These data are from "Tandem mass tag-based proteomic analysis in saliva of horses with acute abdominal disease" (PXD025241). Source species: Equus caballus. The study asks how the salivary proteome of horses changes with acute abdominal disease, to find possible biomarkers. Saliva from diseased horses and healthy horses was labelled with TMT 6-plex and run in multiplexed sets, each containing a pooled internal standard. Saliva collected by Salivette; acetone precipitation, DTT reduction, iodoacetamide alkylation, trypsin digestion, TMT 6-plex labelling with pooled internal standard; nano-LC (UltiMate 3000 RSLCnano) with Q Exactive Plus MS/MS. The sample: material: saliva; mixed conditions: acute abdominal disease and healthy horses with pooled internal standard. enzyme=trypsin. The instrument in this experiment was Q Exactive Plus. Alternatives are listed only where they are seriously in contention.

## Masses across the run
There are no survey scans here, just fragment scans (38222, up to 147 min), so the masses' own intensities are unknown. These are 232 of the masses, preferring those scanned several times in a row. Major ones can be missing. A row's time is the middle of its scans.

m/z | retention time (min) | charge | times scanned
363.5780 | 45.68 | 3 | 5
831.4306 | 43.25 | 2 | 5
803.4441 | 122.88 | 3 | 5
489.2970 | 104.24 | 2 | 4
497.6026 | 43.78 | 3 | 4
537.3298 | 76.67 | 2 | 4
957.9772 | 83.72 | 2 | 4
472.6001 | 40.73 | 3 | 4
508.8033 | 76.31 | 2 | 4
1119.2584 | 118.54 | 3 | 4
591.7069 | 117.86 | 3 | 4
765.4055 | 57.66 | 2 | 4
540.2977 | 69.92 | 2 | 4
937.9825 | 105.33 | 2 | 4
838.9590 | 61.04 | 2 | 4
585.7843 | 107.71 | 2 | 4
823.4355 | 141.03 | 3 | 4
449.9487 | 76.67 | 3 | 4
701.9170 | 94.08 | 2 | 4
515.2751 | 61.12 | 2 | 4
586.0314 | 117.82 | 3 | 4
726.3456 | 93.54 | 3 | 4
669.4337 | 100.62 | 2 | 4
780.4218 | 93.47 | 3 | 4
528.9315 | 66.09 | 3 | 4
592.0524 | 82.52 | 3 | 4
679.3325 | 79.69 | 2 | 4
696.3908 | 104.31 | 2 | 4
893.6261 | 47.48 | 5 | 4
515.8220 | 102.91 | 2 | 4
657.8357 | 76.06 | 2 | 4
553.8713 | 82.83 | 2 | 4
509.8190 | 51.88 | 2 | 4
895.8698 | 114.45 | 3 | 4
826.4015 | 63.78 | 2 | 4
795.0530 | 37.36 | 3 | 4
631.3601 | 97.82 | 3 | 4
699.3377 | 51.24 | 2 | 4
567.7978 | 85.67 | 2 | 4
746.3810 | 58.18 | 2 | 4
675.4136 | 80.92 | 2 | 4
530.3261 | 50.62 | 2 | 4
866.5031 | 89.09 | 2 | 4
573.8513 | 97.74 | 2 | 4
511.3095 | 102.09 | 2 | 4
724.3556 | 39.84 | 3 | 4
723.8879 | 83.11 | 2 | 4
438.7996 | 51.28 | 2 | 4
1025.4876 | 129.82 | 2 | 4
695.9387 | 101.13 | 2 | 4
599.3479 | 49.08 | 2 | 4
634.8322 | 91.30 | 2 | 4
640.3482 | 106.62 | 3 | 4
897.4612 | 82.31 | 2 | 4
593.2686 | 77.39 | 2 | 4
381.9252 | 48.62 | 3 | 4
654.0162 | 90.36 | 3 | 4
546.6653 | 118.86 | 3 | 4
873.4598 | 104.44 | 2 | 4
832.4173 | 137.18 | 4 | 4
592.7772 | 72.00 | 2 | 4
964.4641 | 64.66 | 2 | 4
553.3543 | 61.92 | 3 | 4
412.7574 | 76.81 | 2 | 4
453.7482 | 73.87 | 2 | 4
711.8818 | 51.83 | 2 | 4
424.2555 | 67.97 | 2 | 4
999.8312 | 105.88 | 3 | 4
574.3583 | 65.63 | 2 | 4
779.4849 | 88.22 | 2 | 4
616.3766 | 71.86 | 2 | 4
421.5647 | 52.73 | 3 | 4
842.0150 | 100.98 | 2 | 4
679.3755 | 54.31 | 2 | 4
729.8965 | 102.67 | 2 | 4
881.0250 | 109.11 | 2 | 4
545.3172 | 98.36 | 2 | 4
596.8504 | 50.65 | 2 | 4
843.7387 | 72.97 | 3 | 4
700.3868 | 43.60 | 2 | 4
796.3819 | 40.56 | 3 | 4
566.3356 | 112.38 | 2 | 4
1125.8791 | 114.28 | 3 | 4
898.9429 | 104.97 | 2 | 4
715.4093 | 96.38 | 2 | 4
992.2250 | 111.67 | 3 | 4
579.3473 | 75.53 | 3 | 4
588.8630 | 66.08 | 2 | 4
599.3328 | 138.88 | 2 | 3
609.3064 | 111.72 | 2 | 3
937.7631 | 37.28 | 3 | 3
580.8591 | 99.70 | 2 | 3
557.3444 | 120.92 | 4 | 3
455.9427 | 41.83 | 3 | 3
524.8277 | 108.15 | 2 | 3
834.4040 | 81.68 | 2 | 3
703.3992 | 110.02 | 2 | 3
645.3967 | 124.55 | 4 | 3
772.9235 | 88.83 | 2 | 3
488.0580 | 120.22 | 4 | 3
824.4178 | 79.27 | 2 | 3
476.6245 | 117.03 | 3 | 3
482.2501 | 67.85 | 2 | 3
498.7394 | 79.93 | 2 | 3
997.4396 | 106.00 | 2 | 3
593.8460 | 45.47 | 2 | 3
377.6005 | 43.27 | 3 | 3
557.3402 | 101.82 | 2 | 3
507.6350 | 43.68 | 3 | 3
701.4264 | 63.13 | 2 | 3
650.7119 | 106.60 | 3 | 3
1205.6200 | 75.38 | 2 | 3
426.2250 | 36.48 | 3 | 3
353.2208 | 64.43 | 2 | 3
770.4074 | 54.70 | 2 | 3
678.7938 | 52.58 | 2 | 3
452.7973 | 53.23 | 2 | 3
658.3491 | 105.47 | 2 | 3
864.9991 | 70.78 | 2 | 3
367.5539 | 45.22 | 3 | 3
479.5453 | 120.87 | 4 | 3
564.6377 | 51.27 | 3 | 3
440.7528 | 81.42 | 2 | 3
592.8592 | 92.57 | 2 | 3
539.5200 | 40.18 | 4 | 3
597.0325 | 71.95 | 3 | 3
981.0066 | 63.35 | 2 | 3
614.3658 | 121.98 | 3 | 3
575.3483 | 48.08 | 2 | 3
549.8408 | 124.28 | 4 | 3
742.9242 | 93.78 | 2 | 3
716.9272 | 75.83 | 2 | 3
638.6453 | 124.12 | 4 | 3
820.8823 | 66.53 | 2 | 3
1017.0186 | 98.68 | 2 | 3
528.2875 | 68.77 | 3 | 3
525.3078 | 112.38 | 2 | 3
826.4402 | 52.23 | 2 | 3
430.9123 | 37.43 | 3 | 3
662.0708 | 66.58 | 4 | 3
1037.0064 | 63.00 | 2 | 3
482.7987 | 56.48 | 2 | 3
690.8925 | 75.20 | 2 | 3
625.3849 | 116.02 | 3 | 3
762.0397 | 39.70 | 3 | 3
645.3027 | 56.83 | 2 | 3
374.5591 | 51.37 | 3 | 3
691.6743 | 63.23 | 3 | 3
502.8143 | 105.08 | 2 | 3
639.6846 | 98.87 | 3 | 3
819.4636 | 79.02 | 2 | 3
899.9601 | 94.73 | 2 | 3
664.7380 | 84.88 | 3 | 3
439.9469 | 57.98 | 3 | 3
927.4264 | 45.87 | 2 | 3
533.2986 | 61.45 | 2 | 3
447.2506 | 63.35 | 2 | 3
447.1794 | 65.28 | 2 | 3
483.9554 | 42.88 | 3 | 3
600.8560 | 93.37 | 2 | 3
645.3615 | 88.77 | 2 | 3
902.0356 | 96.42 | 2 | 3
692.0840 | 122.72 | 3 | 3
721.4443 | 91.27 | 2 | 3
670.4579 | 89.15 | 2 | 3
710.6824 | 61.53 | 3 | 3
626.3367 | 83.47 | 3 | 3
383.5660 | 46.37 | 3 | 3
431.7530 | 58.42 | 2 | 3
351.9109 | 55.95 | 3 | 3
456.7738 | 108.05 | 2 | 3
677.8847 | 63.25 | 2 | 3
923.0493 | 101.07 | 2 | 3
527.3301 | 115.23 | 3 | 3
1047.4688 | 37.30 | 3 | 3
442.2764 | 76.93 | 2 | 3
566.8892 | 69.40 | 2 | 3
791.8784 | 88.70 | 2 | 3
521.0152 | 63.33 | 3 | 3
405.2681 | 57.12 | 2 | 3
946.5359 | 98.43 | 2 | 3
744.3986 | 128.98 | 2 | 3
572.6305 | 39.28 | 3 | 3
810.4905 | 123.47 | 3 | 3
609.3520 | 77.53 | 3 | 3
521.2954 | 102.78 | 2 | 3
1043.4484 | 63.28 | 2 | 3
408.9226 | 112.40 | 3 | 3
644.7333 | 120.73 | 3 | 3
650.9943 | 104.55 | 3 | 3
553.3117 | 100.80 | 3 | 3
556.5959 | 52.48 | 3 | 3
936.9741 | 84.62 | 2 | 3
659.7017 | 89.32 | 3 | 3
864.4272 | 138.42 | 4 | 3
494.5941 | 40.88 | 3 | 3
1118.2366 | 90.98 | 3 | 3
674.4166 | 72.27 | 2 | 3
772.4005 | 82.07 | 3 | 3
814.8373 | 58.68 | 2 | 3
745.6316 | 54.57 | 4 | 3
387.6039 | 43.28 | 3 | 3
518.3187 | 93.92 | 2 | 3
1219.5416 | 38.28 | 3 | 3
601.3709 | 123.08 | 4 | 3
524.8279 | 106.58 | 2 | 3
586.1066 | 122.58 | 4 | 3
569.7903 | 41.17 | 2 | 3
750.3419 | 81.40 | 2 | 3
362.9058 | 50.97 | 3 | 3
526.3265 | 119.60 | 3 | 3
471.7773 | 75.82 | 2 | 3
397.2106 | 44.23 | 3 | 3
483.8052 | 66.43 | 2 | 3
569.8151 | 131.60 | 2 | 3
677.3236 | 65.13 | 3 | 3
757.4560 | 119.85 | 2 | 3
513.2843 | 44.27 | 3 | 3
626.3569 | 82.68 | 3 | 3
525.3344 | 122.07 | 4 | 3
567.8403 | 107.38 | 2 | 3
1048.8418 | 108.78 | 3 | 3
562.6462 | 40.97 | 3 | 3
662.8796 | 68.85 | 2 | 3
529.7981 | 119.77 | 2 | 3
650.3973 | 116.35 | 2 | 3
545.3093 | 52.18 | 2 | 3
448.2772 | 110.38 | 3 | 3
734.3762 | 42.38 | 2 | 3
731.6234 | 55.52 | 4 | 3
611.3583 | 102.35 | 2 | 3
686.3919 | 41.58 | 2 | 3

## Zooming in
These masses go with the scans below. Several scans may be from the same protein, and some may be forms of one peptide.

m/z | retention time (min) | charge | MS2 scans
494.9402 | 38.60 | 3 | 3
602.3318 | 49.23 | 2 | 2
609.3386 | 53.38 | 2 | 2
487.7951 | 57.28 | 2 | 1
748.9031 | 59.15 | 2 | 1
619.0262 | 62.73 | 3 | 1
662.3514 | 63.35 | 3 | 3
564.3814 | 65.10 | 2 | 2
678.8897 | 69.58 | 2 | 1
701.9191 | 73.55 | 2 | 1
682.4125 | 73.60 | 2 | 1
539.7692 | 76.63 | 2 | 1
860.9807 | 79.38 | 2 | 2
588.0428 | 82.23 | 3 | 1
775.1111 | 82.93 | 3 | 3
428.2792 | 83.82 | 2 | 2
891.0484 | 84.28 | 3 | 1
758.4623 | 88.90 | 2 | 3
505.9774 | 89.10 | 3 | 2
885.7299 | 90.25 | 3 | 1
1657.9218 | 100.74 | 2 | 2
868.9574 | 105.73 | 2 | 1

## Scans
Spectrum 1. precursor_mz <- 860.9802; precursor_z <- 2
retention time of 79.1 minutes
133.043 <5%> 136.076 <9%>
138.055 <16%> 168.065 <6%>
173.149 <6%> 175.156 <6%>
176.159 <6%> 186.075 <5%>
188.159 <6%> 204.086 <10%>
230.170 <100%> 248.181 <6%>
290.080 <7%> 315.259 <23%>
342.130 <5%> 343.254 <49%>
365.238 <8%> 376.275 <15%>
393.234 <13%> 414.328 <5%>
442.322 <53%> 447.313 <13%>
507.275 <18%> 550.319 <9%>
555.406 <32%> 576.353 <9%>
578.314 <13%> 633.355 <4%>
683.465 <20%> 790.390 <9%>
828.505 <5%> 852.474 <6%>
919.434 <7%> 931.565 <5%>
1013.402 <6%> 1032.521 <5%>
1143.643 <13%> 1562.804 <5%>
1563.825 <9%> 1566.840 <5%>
Identified fragments: 376.275 [y1], 447.313 [y2], 576.353 [y3], 931.565 [y6], 1143.643 [y8], 393.234 [b1], 507.275 [b2], 578.314 [b3], 790.390 [b5], 919.434 [b6], 1032.521 [b7], 365.238 [a1], 550.319 [a3], 342.130 [internal PDE], 136.076 [imm(Y)], 230.170 [cleaved tag]
Proposed sequence: (tmt)-YNAPDELIEAK(tmt)
Conf.: 0.99
Protein: Secretoglobin family 1A member 1 (F6SUP2)

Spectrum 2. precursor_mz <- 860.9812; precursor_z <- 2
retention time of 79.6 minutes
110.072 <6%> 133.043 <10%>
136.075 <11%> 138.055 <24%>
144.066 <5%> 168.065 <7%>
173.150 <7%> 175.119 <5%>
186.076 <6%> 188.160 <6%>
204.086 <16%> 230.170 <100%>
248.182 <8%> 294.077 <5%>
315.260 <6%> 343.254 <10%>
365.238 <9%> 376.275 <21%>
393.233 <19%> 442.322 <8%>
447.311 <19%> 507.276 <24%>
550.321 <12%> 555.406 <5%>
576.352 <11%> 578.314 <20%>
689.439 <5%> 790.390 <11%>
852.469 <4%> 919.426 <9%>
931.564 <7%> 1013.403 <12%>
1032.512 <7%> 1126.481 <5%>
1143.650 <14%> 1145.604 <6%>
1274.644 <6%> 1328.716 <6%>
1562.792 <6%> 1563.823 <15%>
The same precursor as scan 1. Recurring here: scan 1's b5, b6, b7, y1, y2, y3, y6 and y8.
Identified fragments: 376.275 [y1], 447.311 [y2], 576.352 [y3], 689.439 [y4], 931.564 [y6], 1143.650 [y8], 1328.716 [y10], 393.233 [b1], 507.276 [b2], 578.314 [b3], 790.390 [b5], 919.426 [b6], 1032.512 [b7], 1145.604 [b8], 1274.644 [b9], 365.238 [a1], 550.321 [a3], 852.469 [precursor-NH3²⁺], 136.075 [imm(Y)], 230.170 [cleaved tag]
Proposed sequence: (tmt)-YNAPDELIEAK(tmt)
Conf.: 0.99
Protein: Secretoglobin family 1A member 1 (F6SUP2)

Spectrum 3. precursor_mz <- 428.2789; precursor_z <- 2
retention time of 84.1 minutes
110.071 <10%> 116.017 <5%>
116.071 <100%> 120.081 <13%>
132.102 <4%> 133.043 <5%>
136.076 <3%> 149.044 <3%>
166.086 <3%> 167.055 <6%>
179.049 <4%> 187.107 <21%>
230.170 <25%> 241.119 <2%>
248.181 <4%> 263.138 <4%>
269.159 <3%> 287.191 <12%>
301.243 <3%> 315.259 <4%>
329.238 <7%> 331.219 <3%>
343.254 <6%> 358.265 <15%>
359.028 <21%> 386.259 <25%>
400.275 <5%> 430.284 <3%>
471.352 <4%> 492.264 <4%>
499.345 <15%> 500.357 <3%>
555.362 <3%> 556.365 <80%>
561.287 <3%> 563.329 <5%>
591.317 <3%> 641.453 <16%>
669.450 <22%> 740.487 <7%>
Identified fragments: 116.071 [y1], 187.107 [y2], 287.191 [b1], 386.259 [b2], 499.345 [b3], 556.365 [b4], 669.450 [b5], 740.487 [b6], 358.265 [a2], 471.352 [a3], 641.453 [a5], 230.170 [cleaved tag]
Proposed sequence: (tmt)-GVIGIAP
Conf.: 0.98
Protein: Superoxide dismutase [Cu-Zn] (SOD1, P00443)

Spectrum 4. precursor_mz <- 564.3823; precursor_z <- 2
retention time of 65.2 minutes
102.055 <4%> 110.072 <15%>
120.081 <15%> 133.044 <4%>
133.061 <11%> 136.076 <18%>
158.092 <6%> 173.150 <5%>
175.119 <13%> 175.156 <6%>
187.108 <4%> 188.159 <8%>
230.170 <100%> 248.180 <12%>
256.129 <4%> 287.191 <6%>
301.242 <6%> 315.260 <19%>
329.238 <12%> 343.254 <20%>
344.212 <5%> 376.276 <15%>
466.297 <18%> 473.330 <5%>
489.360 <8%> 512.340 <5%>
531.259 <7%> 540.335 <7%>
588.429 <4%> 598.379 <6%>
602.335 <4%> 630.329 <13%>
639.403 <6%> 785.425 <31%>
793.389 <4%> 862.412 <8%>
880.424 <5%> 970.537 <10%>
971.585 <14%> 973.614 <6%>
Identified fragments: 376.276 [y1], 489.360 [y2], 588.429 [y3], 287.191 [b1], 344.212 [b2], 540.335 [b4], 639.403 [b5], 512.340 [a4], 230.170 [cleaved tag]
Proposed sequence: (tmt)-GGPVVLK(tmt)
Conf.: 0.75
Next best: anything else, 0.25
Protein: Superoxide dismutase [Cu-Zn] (SOD1, P00443), if the peptide is right

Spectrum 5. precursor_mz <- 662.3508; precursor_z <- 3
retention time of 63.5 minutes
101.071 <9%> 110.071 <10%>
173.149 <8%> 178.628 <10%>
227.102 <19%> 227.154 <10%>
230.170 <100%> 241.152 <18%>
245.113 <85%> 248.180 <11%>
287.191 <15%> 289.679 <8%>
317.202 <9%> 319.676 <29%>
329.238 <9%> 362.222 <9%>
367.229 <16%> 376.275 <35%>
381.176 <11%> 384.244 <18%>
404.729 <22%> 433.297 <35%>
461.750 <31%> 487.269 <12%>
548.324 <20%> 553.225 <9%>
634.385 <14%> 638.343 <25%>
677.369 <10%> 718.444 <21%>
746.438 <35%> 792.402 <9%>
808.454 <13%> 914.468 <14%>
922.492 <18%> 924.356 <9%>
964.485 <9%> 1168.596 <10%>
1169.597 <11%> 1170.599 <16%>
Identified fragments: 376.275 [y1], 433.297 [y2], 548.324 [y3], 677.369 [y4], 792.402 [y5], 964.485 [y7], 367.229 [b1], 638.343 [b4], 319.676 [b4²⁺], 808.454 [b6], 404.729 [b6²⁺], 922.492 [b7], 461.750 [b7²⁺], 110.071 [imm(H)], 230.170 [cleaved tag]
Proposed sequence: (tmt)-HVGDLGNVTADEN(deam)GK(tmt)
Conf.: 0.99
Protein: Superoxide dismutase [Cu-Zn] (SOD1, P00443)

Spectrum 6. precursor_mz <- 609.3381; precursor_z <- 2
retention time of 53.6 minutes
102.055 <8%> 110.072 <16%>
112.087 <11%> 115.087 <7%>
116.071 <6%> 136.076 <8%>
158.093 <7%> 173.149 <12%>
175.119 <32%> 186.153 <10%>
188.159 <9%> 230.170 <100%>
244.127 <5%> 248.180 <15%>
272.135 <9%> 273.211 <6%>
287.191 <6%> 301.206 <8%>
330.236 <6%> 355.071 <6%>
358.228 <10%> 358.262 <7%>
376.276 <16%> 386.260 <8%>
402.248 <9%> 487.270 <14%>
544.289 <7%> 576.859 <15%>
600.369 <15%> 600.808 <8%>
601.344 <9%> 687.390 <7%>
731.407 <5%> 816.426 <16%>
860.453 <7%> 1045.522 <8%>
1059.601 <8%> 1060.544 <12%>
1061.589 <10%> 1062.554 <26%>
Identified fragments: 175.119 [y1], 402.248 [y3], 731.407 [y6], 860.453 [y7], 358.228 [b1], 487.270 [b2], 687.390 [b4], 816.426 [b5], 158.093 [y1-NH3], 272.135 [y2-NH3], 330.236 [a1], 102.055 [imm(E)], 112.087 [imm(R-NH3)], 230.170 [cleaved tag]
Proposed sequence: (tmt)-QEISEINR
Conf.: 0.98
Protein: IF rod domain-containing protein (F7D281)

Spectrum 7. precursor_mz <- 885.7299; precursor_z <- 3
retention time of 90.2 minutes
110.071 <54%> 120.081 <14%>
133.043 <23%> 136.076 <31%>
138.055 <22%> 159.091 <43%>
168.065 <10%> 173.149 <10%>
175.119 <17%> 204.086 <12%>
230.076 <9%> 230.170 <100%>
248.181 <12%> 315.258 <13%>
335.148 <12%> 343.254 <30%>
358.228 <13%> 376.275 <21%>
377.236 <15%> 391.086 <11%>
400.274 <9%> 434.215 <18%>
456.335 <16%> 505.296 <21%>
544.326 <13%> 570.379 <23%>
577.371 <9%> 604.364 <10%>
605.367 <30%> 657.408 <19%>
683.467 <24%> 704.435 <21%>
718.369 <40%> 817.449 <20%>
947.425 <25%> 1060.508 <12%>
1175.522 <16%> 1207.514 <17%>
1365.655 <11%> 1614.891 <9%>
Identified fragments: 175.119 [y1], 335.148 [y2], 434.215 [y3], 947.425 [y8], 1060.508 [y9], 1175.522 [y10], 718.369 [b5], 817.449 [b6], 1207.514 [b9], 391.086 [internal C(cam)DD], 133.043 [imm(C(cam))], 159.091 [imm(W)], 230.170 [cleaved tag]
Proposed sequence: (tmt)-GSWGTVC(cam)DDSWDINDANVVC(cam)R
Conf.: 0.90
Protein: Scavenger receptor cysteine-rich domain-containing protein DMBT1 (dmbt1, A0A650AB33)

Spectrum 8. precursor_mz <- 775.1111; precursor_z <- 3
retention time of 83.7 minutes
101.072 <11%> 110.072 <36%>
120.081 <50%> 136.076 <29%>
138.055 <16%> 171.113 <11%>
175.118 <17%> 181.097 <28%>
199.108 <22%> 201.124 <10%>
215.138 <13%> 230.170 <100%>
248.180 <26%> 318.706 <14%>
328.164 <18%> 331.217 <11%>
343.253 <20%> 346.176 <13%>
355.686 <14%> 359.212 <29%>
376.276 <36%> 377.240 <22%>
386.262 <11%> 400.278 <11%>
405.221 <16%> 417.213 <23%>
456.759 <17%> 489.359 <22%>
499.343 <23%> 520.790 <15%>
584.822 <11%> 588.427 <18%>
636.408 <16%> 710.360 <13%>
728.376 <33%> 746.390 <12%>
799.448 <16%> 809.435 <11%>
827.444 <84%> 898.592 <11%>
Identified fragments: 376.276 [y1], 489.359 [y2], 588.427 [y3], 898.592 [y7], 386.262 [b2], 499.343 [b3], 636.408 [b4], 318.706 [b4²⁺], 456.759 [b6²⁺], 520.790 [b7²⁺], 584.822 [b8²⁺], 101.072 [imm(Q)], 110.072 [imm(H)], 120.081 [imm(F)], 230.170 [cleaved tag]
Proposed sequence: (tmt)-GVIHFEQQQEGGPVVLK(tmt)
Conf.: 0.99
Protein: Superoxide dismutase [Cu-Zn] (SOD1, P00443)

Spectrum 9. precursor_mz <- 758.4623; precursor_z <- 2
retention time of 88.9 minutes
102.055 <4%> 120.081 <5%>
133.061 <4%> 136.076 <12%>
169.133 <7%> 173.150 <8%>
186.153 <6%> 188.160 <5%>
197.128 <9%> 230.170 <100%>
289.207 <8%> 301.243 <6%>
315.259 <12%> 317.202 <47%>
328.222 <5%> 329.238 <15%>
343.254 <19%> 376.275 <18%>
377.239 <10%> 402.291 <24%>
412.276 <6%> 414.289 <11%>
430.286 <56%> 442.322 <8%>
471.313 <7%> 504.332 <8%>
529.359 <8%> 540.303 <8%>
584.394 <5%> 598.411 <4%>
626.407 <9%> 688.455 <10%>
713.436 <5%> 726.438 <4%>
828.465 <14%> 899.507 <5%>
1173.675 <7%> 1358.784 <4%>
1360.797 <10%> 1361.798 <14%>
Identified fragments: 376.275 [y1], 504.332 [y2], 688.455 [y4], 1173.675 [y9], 343.254 [b1], 414.289 [b2], 471.313 [b3], 584.394 [b4], 713.436 [b5], 828.465 [b6], 899.507 [b7], 315.259 [a1], 102.055 [imm(E)], 230.170 [cleaved tag]
Proposed sequence: (tmt)-LAGLEDALQK(tmt)
Conf.: 0.99
Protein: IF rod domain-containing protein (F7D281)

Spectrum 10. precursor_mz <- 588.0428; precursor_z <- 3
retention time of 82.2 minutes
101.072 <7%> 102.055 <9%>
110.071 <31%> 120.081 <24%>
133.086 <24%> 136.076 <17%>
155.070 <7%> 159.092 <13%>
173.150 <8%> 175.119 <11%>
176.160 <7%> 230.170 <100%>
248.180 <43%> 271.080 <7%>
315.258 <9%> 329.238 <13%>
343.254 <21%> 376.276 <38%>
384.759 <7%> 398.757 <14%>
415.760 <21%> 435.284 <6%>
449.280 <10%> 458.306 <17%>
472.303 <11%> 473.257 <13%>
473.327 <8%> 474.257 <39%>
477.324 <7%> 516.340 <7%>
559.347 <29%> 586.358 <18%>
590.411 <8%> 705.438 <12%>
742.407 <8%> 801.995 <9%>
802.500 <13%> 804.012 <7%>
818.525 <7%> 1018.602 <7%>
Identified fragments: 175.119 [y1], 458.306 [y5²⁺], 559.347 [y7²⁺], 343.254 [b1], 315.258 [a1], 230.170 [cleaved tag]
Proposed sequence: (tmt)-IISTTTLNK(tmt)RR isolated at M+1
Conf.: 0.65
Next best: anything else, 0.35

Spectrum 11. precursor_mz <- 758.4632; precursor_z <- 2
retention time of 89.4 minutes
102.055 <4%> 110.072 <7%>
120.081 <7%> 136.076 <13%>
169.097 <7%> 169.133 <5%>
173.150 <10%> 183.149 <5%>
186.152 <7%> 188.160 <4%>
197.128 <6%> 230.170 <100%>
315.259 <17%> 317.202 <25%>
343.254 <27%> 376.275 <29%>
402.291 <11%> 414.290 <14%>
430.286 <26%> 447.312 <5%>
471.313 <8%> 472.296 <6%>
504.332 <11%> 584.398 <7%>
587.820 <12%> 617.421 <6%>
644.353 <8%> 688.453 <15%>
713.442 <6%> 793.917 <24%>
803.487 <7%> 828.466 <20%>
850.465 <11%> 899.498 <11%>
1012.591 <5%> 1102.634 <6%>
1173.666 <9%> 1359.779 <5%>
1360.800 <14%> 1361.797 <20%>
The same precursor as scan 9. The peaks in common include that scan's b4, b5, b6, b7, y1, y2, y4 and y9.
Identified fragments: 376.275 [y1], 504.332 [y2], 617.421 [y3], 688.453 [y4], 803.487 [y5], 1102.634 [y8], 1173.666 [y9], 343.254 [b1], 414.290 [b2], 471.313 [b3], 584.398 [b4], 713.442 [b5], 828.466 [b6], 899.498 [b7], 1012.591 [b8], 315.259 [a1], 102.055 [imm(E)], 230.170 [cleaved tag]
Proposed sequence: (tmt)-LAGLEDALQK(tmt)
Conf.: 0.99
Protein: IF rod domain-containing protein (F7D281)

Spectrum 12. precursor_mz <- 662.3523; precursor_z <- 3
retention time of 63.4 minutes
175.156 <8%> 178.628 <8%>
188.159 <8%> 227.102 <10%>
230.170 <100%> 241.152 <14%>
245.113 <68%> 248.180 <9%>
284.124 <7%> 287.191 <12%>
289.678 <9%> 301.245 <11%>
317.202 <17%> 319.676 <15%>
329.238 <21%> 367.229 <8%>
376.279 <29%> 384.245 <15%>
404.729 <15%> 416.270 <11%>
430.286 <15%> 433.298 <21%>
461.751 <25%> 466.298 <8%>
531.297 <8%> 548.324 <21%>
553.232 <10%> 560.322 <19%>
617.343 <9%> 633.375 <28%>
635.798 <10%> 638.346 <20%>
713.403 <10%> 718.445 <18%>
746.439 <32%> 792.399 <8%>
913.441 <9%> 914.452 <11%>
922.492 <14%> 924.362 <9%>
Same precursor as scan 5 and at about the same time. Shared peaks include that scan's b4²⁺, b6²⁺, b7, b7²⁺, y1, y2, y3 and y5.
Identified fragments: 376.279 [y1], 433.298 [y2], 548.324 [y3], 792.399 [y5], 367.229 [b1], 466.298 [b2], 638.346 [b4], 319.676 [b4²⁺], 404.729 [b6²⁺], 922.492 [b7], 461.751 [b7²⁺], 416.270 [y2-NH3], 531.297 [y3-NH3], 230.170 [cleaved tag]
Proposed sequence: (tmt)-HVGDLGNVTADEN(deam)GK(tmt)
Conf.: 0.99
Protein: Superoxide dismutase [Cu-Zn] (SOD1, P00443)

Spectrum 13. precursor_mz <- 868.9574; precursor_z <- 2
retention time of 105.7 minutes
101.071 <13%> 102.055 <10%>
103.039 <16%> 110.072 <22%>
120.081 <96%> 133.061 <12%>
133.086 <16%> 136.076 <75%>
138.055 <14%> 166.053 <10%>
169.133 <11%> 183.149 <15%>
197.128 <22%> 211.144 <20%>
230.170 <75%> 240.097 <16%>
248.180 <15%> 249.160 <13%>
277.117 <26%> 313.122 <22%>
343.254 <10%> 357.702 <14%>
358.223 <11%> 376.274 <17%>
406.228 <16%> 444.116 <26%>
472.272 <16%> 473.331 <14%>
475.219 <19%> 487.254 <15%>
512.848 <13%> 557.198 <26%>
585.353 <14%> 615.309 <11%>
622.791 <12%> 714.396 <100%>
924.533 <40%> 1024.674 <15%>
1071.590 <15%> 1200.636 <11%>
Identified fragments: 133.061 [y1], 358.223 [b1], 472.272 [b2], 585.353 [b3], 714.396 [b4], 924.533 [b6], 1071.590 [b7], 1200.636 [b8], 183.149 [internal PL-CO], 211.144 [internal PL], 277.117 [internal FE], 487.254 [internal EPLF], 615.309 [internal PLFEQ], 101.071 [imm(Q)], 102.055 [imm(E)], 120.081 [imm(F)], 136.076 [imm(Y)], 230.170 [cleaved tag]
Proposed sequence: (tmt)-QNLEPLFEQYIN
Conf.: 0.99
Protein: IF rod domain-containing protein (F7D281)

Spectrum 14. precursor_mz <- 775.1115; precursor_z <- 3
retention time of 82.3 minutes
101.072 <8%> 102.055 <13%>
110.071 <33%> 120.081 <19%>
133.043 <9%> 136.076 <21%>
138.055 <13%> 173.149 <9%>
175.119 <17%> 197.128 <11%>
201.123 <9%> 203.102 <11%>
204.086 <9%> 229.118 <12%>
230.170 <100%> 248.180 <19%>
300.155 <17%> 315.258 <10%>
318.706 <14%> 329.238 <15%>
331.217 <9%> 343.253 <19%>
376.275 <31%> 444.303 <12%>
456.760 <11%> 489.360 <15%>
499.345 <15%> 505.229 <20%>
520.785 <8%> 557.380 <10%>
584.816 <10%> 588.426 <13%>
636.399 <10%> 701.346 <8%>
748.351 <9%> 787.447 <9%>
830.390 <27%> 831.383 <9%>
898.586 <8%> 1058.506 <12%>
The same precursor as scan 8. Recurring here: that scan's b4²⁺, b6²⁺, b7²⁺, b8²⁺, y1, y2, y3 and y7.
Identified fragments: 376.275 [y1], 489.360 [y2], 588.426 [y3], 898.586 [y7], 499.345 [b3], 636.399 [b4], 318.706 [b4²⁺], 456.760 [b6²⁺], 520.785 [b7²⁺], 584.816 [b8²⁺], 101.072 [imm(Q)], 102.055 [imm(E)], 110.071 [imm(H)], 120.081 [imm(F)], 230.170 [cleaved tag]
Proposed sequence: (tmt)-GVIHFEQQQEGGPVVLK(tmt)
Conf.: 0.98
Protein: Superoxide dismutase [Cu-Zn] (SOD1, P00443)

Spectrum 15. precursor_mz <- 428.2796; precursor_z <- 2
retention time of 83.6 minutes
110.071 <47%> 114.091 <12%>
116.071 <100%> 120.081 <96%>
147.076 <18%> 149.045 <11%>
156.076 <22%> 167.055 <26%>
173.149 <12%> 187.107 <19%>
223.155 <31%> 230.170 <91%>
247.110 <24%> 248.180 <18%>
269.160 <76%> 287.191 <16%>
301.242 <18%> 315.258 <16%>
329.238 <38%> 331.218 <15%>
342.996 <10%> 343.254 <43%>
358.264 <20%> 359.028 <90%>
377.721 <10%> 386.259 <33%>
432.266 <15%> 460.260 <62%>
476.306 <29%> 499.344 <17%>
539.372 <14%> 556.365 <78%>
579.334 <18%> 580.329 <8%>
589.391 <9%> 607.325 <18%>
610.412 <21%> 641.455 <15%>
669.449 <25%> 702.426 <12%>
The same precursor as scan 3. The peaks in common include that scan's b1, b2, b3, b4, b5, y1 and y2.
Identified fragments: 116.071 [y1], 187.107 [y2], 287.191 [b1], 386.259 [b2], 499.344 [b3], 556.365 [b4], 669.449 [b5], 358.264 [a2], 641.455 [a5], 230.170 [cleaved tag]
Proposed sequence: (tmt)-GVIGIAP
Conf.: 0.99
Protein: Superoxide dismutase [Cu-Zn] (SOD1, P00443)

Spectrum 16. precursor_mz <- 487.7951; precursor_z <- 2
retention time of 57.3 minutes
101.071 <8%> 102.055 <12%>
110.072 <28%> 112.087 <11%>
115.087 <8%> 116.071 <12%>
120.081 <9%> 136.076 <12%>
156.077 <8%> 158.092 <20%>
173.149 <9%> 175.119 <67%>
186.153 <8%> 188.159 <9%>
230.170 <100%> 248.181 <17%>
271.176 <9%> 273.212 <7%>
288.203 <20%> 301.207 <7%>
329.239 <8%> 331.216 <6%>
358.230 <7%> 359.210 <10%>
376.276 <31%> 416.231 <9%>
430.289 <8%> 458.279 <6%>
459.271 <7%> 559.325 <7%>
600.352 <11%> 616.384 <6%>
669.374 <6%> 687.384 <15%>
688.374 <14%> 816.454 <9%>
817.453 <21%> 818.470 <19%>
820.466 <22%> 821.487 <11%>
Identified fragments: 175.119 [y1], 288.203 [y2], 616.384 [y6], 359.210 [b1], 687.384 [b5], 158.092 [y1-NH3], 271.176 [y2-NH3], 669.374 [b5-H2O], 331.216 [a1], 102.055 [imm(E)], 112.087 [imm(R-NH3)], 230.170 [cleaved tag]
Proposed sequence: (tmt)-ESGLALR
Conf.: 0.60
Next best: (tmt)-EVTGALR, 0.30
Protein: Scavenger receptor cysteine-rich domain-containing protein DMBT1 (dmbt1, A0A650AB33), if the peptide is right

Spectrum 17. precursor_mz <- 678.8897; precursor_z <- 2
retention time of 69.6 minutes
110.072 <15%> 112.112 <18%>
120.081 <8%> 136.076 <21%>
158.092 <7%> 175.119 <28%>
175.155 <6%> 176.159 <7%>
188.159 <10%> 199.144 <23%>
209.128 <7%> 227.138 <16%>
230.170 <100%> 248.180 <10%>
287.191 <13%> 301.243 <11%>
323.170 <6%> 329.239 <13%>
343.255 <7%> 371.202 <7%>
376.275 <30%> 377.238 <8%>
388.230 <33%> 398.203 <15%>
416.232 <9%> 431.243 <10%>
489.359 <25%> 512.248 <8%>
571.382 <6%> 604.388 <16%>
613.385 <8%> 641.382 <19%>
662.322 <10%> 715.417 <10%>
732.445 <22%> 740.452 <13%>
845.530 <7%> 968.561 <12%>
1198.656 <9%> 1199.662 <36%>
Identified fragments: 175.119 [y1], 287.191 [b1], 431.243 [b3], 641.382 [b5], 740.452 [b6], 968.561 [b8], 158.092 [y1-NH3], 371.202 [y3-H2O], 613.385 [a5], 230.170 [cleaved tag]
Proposed sequence: (tmt)-GSGPIVLDDVR
Conf.: 0.99
Protein: Scavenger receptor cysteine-rich domain-containing protein DMBT1 (dmbt1, A0A650AB33)

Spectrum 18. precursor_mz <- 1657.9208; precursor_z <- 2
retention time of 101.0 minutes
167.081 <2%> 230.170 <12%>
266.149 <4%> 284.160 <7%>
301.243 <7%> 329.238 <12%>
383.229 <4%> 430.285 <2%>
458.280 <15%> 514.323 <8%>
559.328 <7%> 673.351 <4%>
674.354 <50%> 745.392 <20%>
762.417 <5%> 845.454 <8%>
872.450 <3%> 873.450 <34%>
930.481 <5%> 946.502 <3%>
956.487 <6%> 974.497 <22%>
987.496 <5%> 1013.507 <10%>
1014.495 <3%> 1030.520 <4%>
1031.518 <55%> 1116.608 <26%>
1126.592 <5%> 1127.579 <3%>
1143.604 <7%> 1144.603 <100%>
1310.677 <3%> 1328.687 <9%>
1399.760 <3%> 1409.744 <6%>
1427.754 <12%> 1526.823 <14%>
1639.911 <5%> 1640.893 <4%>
Identified fragments: 873.450 [y8], 974.497 [y9], 559.328 [b3], 674.354 [b4], 956.487 [y9-H2O], 230.170 [cleaved tag]
Proposed sequence: (tmt)-SEIDHVK(tmt)K(tmt)QC(cam)ANLQTAIADAEQR isolated at M+2
Conf.: 0.55
Next best: anything else, 0.45
Protein: IF rod domain-containing protein (F7D281), if the peptide is right

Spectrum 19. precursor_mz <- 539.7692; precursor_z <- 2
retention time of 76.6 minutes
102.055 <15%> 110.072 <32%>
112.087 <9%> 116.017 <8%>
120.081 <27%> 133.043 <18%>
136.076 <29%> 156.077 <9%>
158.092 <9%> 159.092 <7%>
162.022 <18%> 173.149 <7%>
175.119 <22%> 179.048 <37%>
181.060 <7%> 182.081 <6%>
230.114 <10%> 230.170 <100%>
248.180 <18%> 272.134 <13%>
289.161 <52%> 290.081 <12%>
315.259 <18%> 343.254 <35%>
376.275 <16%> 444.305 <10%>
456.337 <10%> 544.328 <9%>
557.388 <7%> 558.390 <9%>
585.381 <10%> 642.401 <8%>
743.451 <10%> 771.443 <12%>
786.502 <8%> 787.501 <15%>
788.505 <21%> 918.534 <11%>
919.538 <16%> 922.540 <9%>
Identified fragments: 179.048 [y1], 343.254 [b1], 456.337 [b2], 585.381 [b3], 642.401 [b4], 771.443 [b5], 290.081 [y2-H2O], 315.259 [a1], 557.388 [a3], 743.451 [a5], 102.055 [imm(E)], 133.043 [imm(C(cam))], 230.170 [cleaved tag]
Proposed sequence: (tmt)-LLEGEEC(cam)
Conf.: 0.99
Protein: IF rod domain-containing protein (F7D281)

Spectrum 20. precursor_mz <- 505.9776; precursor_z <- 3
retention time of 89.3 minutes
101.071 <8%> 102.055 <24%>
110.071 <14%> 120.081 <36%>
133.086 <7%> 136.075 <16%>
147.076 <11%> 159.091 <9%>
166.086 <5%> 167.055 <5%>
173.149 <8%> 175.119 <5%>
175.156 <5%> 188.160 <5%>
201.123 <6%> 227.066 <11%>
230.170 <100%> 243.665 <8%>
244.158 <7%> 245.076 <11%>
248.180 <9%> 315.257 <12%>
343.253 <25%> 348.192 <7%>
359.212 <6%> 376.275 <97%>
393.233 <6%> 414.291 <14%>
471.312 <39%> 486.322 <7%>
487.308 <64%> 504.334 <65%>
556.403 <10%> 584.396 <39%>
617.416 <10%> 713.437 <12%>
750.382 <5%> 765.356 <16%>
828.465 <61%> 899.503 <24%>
Same neutral mass as scan 11, in a different charge state and at about the same time. The peaks in common include scan 11's b3, b4, b5, b6, b7, y1, y2 and y3.
Identified fragments: 376.275 [y1], 504.334 [y2], 617.416 [y3], 343.253 [b1], 414.291 [b2], 471.312 [b3], 584.396 [b4], 713.437 [b5], 828.465 [b6], 899.503 [b7], 486.322 [y2-H2O], 487.308 [y2-NH3], 244.158 [y2-NH3²⁺], 315.257 [a1], 556.403 [a4], 227.066 [internal ED-H2O], 245.076 [internal ED], 101.071 [imm(Q)], 102.055 [imm(E)], 230.170 [cleaved tag]
Proposed sequence: (tmt)-LAGLEDALQK(tmt)
Conf.: 0.99
Protein: IF rod domain-containing protein (F7D281)

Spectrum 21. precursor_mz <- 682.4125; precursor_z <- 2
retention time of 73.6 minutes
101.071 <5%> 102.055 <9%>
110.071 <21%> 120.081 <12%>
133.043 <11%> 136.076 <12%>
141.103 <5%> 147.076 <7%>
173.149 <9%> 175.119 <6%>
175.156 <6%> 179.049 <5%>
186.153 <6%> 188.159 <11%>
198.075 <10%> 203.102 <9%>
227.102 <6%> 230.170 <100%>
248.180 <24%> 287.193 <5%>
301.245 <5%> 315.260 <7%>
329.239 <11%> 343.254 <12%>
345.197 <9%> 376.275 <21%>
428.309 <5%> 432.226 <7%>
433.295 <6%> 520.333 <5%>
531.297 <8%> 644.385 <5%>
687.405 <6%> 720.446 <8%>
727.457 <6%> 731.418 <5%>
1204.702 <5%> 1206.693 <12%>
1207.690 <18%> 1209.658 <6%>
Identified fragments: 376.275 [y1], 433.295 [y2], 520.333 [y3], 720.446 [y5], 345.197 [b1], 432.226 [b2], 531.297 [b3], 644.385 [b4], 731.418 [b5], 230.170 [cleaved tag]
Proposed sequence: (tmt)-DSVISLSGK(tmt)
Conf.: 0.99
Protein: Superoxide dismutase [Cu-Zn] (SOD1, P00443)

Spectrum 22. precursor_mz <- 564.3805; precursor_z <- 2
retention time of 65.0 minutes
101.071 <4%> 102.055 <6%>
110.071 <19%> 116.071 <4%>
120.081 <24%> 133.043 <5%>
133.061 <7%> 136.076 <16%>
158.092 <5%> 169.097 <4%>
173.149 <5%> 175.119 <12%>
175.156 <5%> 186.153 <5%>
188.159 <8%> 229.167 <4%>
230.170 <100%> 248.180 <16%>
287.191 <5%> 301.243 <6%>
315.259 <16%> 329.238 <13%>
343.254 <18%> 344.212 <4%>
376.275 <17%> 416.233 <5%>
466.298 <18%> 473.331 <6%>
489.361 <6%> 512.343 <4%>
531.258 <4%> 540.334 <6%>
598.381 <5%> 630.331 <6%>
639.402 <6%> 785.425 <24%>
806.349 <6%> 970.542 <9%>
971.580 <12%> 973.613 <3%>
Identified fragments: 376.275 [y1], 489.361 [y2], 287.191 [b1], 344.212 [b2], 540.334 [b4], 639.402 [b5], 230.170 [cleaved tag]
Proposed sequence: (tmt)-GGPVVLK(tmt)
Conf.: 0.85
Next best: anything else, 0.15
Protein: Superoxide dismutase [Cu-Zn] (SOD1, P00443)

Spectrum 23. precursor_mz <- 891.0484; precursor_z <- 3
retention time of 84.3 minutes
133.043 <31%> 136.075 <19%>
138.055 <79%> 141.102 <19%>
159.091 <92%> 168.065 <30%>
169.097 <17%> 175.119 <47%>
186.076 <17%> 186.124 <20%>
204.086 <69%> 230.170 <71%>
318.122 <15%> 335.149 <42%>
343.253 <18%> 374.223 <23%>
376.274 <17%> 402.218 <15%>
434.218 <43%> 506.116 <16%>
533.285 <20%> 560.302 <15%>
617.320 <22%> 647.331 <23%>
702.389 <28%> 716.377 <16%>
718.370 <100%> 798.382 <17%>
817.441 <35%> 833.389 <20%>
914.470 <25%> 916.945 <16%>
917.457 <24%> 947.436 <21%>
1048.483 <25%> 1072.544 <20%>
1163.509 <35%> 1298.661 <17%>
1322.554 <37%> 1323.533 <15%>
Identified fragments: 175.119 [y1], 335.149 [y2], 434.218 [y3], 533.285 [y4], 647.331 [y5], 833.389 [y7], 947.436 [y8], 1048.483 [y9], 1163.509 [y10], 374.223 [b2], 560.302 [b3], 617.320 [b4], 718.370 [b5], 817.441 [b6], 1322.554 [b10], 318.122 [y2-NH3], 506.116 [internal C(cam)DDD], 133.043 [imm(C(cam))], 159.091 [imm(W)], 230.170 [cleaved tag]
Proposed sequence: (tmt)-GSWGTVC(cam)DDDWDTNDANVVC(cam)R
Conf.: 0.99
Protein: Scavenger receptor cysteine-rich domain-containing protein DMBT1 (dmbt1, A0A650AB33)

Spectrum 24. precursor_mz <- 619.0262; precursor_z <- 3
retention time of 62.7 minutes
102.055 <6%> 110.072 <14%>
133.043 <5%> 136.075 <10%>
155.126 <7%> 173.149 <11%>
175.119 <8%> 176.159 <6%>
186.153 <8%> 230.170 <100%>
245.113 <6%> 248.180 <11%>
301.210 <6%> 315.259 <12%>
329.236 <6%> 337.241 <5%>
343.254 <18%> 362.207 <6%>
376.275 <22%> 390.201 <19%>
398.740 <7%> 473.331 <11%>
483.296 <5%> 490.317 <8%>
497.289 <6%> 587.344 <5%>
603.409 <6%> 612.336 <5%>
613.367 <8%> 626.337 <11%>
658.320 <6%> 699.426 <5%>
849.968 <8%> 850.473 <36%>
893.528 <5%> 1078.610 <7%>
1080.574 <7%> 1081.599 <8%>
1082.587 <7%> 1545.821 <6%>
Identified fragments: 376.275 [y1], 490.317 [y2], 603.409 [y3], 497.289 [b4²⁺], 626.337 [b6²⁺], 102.055 [imm(E)], 136.075 [imm(Y)], 230.170 [cleaved tag]
Proposed sequence: (tmt)-NK(tmt)YEEEINK(tmt) isolated at M+1
Conf.: 0.75
Next best: anything else, 0.25
Protein: IF rod domain-containing protein (F7D281), if the peptide is right

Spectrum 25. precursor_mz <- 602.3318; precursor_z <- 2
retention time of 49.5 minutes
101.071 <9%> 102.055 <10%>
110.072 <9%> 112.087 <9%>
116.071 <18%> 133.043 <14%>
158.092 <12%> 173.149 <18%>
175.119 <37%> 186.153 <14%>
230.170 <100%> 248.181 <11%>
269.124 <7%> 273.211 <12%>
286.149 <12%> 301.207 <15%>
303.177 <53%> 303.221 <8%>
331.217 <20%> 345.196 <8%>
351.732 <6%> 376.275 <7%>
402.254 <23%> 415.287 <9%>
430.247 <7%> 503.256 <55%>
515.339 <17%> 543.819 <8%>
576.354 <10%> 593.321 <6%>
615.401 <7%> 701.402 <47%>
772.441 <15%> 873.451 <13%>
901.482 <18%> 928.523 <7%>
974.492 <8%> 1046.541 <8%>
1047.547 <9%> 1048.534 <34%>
Identified fragments: 175.119 [y1], 303.177 [y2], 503.256 [y4], 331.217 [b1], 402.254 [b2], 515.339 [b3], 701.402 [b5], 772.441 [b6], 901.482 [b7], 158.092 [y1-NH3], 286.149 [y2-NH3], 303.221 [a1], 593.321 [precursor-H2O²⁺], 101.071 [imm(Q)], 102.055 [imm(E)], 112.087 [imm(R-NH3)], 230.170 [cleaved tag]
Proposed sequence: (tmt)-TAIADAEQR
Conf.: 0.99
Protein: IF rod domain-containing protein (F7D281)

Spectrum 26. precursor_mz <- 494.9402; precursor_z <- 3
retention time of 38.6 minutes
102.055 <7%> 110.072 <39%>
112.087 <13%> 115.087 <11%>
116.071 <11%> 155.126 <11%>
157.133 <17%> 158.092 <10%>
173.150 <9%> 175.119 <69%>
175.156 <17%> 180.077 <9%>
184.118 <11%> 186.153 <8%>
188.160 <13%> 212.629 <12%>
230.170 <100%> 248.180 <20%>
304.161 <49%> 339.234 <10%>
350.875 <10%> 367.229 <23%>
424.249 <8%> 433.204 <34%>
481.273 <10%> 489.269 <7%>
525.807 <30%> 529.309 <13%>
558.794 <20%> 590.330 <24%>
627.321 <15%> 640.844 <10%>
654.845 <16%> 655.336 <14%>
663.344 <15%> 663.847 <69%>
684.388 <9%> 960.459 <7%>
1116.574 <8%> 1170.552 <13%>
Identified fragments: 175.119 [y1], 304.161 [y2], 433.204 [y3], 1116.574 [y8], 558.794 [y8²⁺], 367.229 [b1], 184.118 [b1²⁺], 424.249 [b2], 212.629 [b2²⁺], 481.273 [b3], 525.807 [b6²⁺], 590.330 [b7²⁺], 654.845 [b8²⁺], 158.092 [y1-NH3], 339.234 [a1], 489.269 [precursor-NH3³⁺], 102.055 [imm(E)], 110.072 [imm(H)], 112.087 [imm(R-NH3)], 230.170 [cleaved tag]
Proposed sequence: (tmt)-HGGPK(tmt)DEER
Conf.: 0.99
Protein: Superoxide dismutase [Cu-Zn] (SOD1, P00443)

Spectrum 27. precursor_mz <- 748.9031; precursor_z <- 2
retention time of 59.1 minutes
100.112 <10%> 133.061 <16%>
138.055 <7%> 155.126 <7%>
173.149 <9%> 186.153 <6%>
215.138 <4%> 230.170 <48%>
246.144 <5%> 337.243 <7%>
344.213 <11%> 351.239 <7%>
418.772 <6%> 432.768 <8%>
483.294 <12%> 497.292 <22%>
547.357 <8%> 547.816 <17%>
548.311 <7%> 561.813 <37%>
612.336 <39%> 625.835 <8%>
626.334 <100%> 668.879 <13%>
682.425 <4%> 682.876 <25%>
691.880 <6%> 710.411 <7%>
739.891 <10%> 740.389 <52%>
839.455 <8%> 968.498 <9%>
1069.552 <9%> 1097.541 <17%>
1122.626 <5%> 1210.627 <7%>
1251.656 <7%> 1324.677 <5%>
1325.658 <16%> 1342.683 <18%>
Identified fragments: 133.061 [y1], 246.144 [y2], 344.213 [b1], 497.292 [b4²⁺], 1122.626 [b5], 561.813 [b5²⁺], 1251.656 [b6], 626.334 [b6²⁺], 682.876 [b7²⁺], 739.891 [precursor-H2O²⁺], 740.389 [precursor-NH3²⁺], 230.170 [cleaved tag]
Proposed sequence: (tmt)-NK(tmt)YEEEIN
Conf.: 0.98
Protein: IF rod domain-containing protein (F7D281)

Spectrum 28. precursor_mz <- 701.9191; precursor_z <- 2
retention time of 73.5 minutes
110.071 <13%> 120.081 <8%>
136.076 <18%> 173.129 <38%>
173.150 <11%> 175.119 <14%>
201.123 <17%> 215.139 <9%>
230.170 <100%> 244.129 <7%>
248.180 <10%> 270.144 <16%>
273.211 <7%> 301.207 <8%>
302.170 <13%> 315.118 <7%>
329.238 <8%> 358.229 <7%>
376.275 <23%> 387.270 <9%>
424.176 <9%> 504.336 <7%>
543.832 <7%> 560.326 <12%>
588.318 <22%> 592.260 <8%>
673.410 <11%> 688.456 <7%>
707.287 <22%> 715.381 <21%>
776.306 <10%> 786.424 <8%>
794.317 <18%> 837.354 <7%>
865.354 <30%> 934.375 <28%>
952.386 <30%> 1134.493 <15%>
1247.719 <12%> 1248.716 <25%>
Compared with scan 9, the neutral mass is about 113.09 Da lighter. Shared peaks include scan 9's y1, y2 and y4. Shifted by that mass: scan 9's b2 to 301.207 (b1 here), b3 to 358.229 (b2 here), b6 to 715.381 (b5 here), b7 to 786.424 (b6 here).
Identified fragments: 376.275 [y1], 504.336 [y2], 688.456 [y4], 301.207 [b1], 358.229 [b2], 715.381 [b5], 786.424 [b6], 273.211 [a1], 230.170 [cleaved tag]
Proposed sequence: (tmt)-AGLEDALQK(tmt)
Conf.: 0.90
Protein: IF rod domain-containing protein (F7D281)

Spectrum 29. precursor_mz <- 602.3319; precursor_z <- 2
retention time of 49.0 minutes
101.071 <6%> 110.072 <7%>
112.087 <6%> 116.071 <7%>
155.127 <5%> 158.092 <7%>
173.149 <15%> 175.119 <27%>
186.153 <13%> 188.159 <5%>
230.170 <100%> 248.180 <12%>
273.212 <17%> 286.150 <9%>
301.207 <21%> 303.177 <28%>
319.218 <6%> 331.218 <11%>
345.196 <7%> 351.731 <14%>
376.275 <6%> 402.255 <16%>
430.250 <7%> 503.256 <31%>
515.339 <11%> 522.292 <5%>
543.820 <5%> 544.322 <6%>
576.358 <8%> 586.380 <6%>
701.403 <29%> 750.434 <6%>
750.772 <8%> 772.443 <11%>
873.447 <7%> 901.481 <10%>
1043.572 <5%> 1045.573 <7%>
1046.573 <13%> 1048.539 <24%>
The same precursor as scan 25. The peaks in common include scan 25's b2, b3, b5, b6, b7, y1, y2 and y4.
Identified fragments: 175.119 [y1], 303.177 [y2], 503.256 [y4], 873.447 [y8], 331.218 [b1], 402.255 [b2], 515.339 [b3], 586.380 [b4], 701.403 [b5], 772.443 [b6], 901.481 [b7], 158.092 [y1-NH3], 286.150 [y2-NH3], 101.071 [imm(Q)], 112.087 [imm(R-NH3)], 230.170 [cleaved tag]
Proposed sequence: (tmt)-TAIADAEQR
Conf.: 0.99
Protein: IF rod domain-containing protein (F7D281)

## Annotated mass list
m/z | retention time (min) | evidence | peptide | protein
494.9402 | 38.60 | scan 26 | (tmt)-HGGPK(tmt)DEER | SOD1
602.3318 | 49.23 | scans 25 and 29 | (tmt)-TAIADAEQR | IF rod domain-containing protein (F7D281)
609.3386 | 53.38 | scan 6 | (tmt)-QEISEINR | IF rod domain-containing protein (F7D281)
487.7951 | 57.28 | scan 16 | (tmt)-ESGLALR (uncertain) | dmbt1, if the peptide is right
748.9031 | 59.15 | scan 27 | (tmt)-NK(tmt)YEEEIN | IF rod domain-containing protein (F7D281)
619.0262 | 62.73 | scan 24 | (tmt)-NK(tmt)YEEEINK(tmt) isolated at M+1 (uncertain) | IF rod domain-containing protein (F7D281), if the peptide is right
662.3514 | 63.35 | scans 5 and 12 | (tmt)-HVGDLGNVTADEN(deam)GK(tmt) | SOD1
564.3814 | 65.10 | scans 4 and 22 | (tmt)-GGPVVLK(tmt) | SOD1
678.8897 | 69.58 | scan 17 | (tmt)-GSGPIVLDDVR | dmbt1
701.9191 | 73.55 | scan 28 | (tmt)-AGLEDALQK(tmt) | IF rod domain-containing protein (F7D281)
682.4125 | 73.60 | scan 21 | (tmt)-DSVISLSGK(tmt) | SOD1
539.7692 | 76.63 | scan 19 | (tmt)-LLEGEEC(cam) | IF rod domain-containing protein (F7D281)
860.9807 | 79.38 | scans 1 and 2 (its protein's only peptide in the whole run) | (tmt)-YNAPDELIEAK(tmt) | Secretoglobin family 1A member 1 (F6SUP2) (rests on one peptide)
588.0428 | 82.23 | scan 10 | (tmt)-IISTTTLNK(tmt)RR isolated at M+1 (uncertain) | -
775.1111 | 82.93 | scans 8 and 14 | (tmt)-GVIHFEQQQEGGPVVLK(tmt) | SOD1
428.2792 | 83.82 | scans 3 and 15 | (tmt)-GVIGIAP | SOD1
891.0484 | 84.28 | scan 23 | (tmt)-GSWGTVC(cam)DDDWDTNDANVVC(cam)R | dmbt1
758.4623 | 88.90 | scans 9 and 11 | (tmt)-LAGLEDALQK(tmt) | IF rod domain-containing protein (F7D281)
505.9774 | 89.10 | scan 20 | (tmt)-LAGLEDALQK(tmt) | IF rod domain-containing protein (F7D281)
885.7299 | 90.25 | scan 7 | (tmt)-GSWGTVC(cam)DDSWDINDANVVC(cam)R | dmbt1
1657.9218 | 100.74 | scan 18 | (tmt)-SEIDHVK(tmt)K(tmt)QC(cam)ANLQTAIADAEQR isolated at M+2 (uncertain) | IF rod domain-containing protein (F7D281), if the peptide is right
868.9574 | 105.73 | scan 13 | (tmt)-QNLEPLFEQYIN | IF rod domain-containing protein (F7D281)

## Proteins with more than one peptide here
- Scans 3, 5, 8, 12, 14, 15, 21, 22 and 26: 6 peptides of Superoxide dismutase [Cu-Zn] (SOD1, P00443). These scans cover residues 17-33, 72-95, 102-110 and 148-154 of its 154 residues. Scan 4 may belong here too.
- Scans 6, 9, 11, 13, 19, 20, 25, 27, 28 and 29: 7 peptides of IF rod domain-containing protein (F7D281). These scans cover residues 229-240, 272-279, 400-407, 428-436, 448-457 and 489-495 of its 595 residues. Scans 18 and 24 may belong here too.
- Scans 7, 17 and 23: 3 peptides of Scavenger receptor cysteine-rich domain-containing protein DMBT1 (dmbt1, A0A650AB33). These scans cover residues 70-90, 109-119 and 198-218 of its 1324 residues. Scan 16 may belong here too.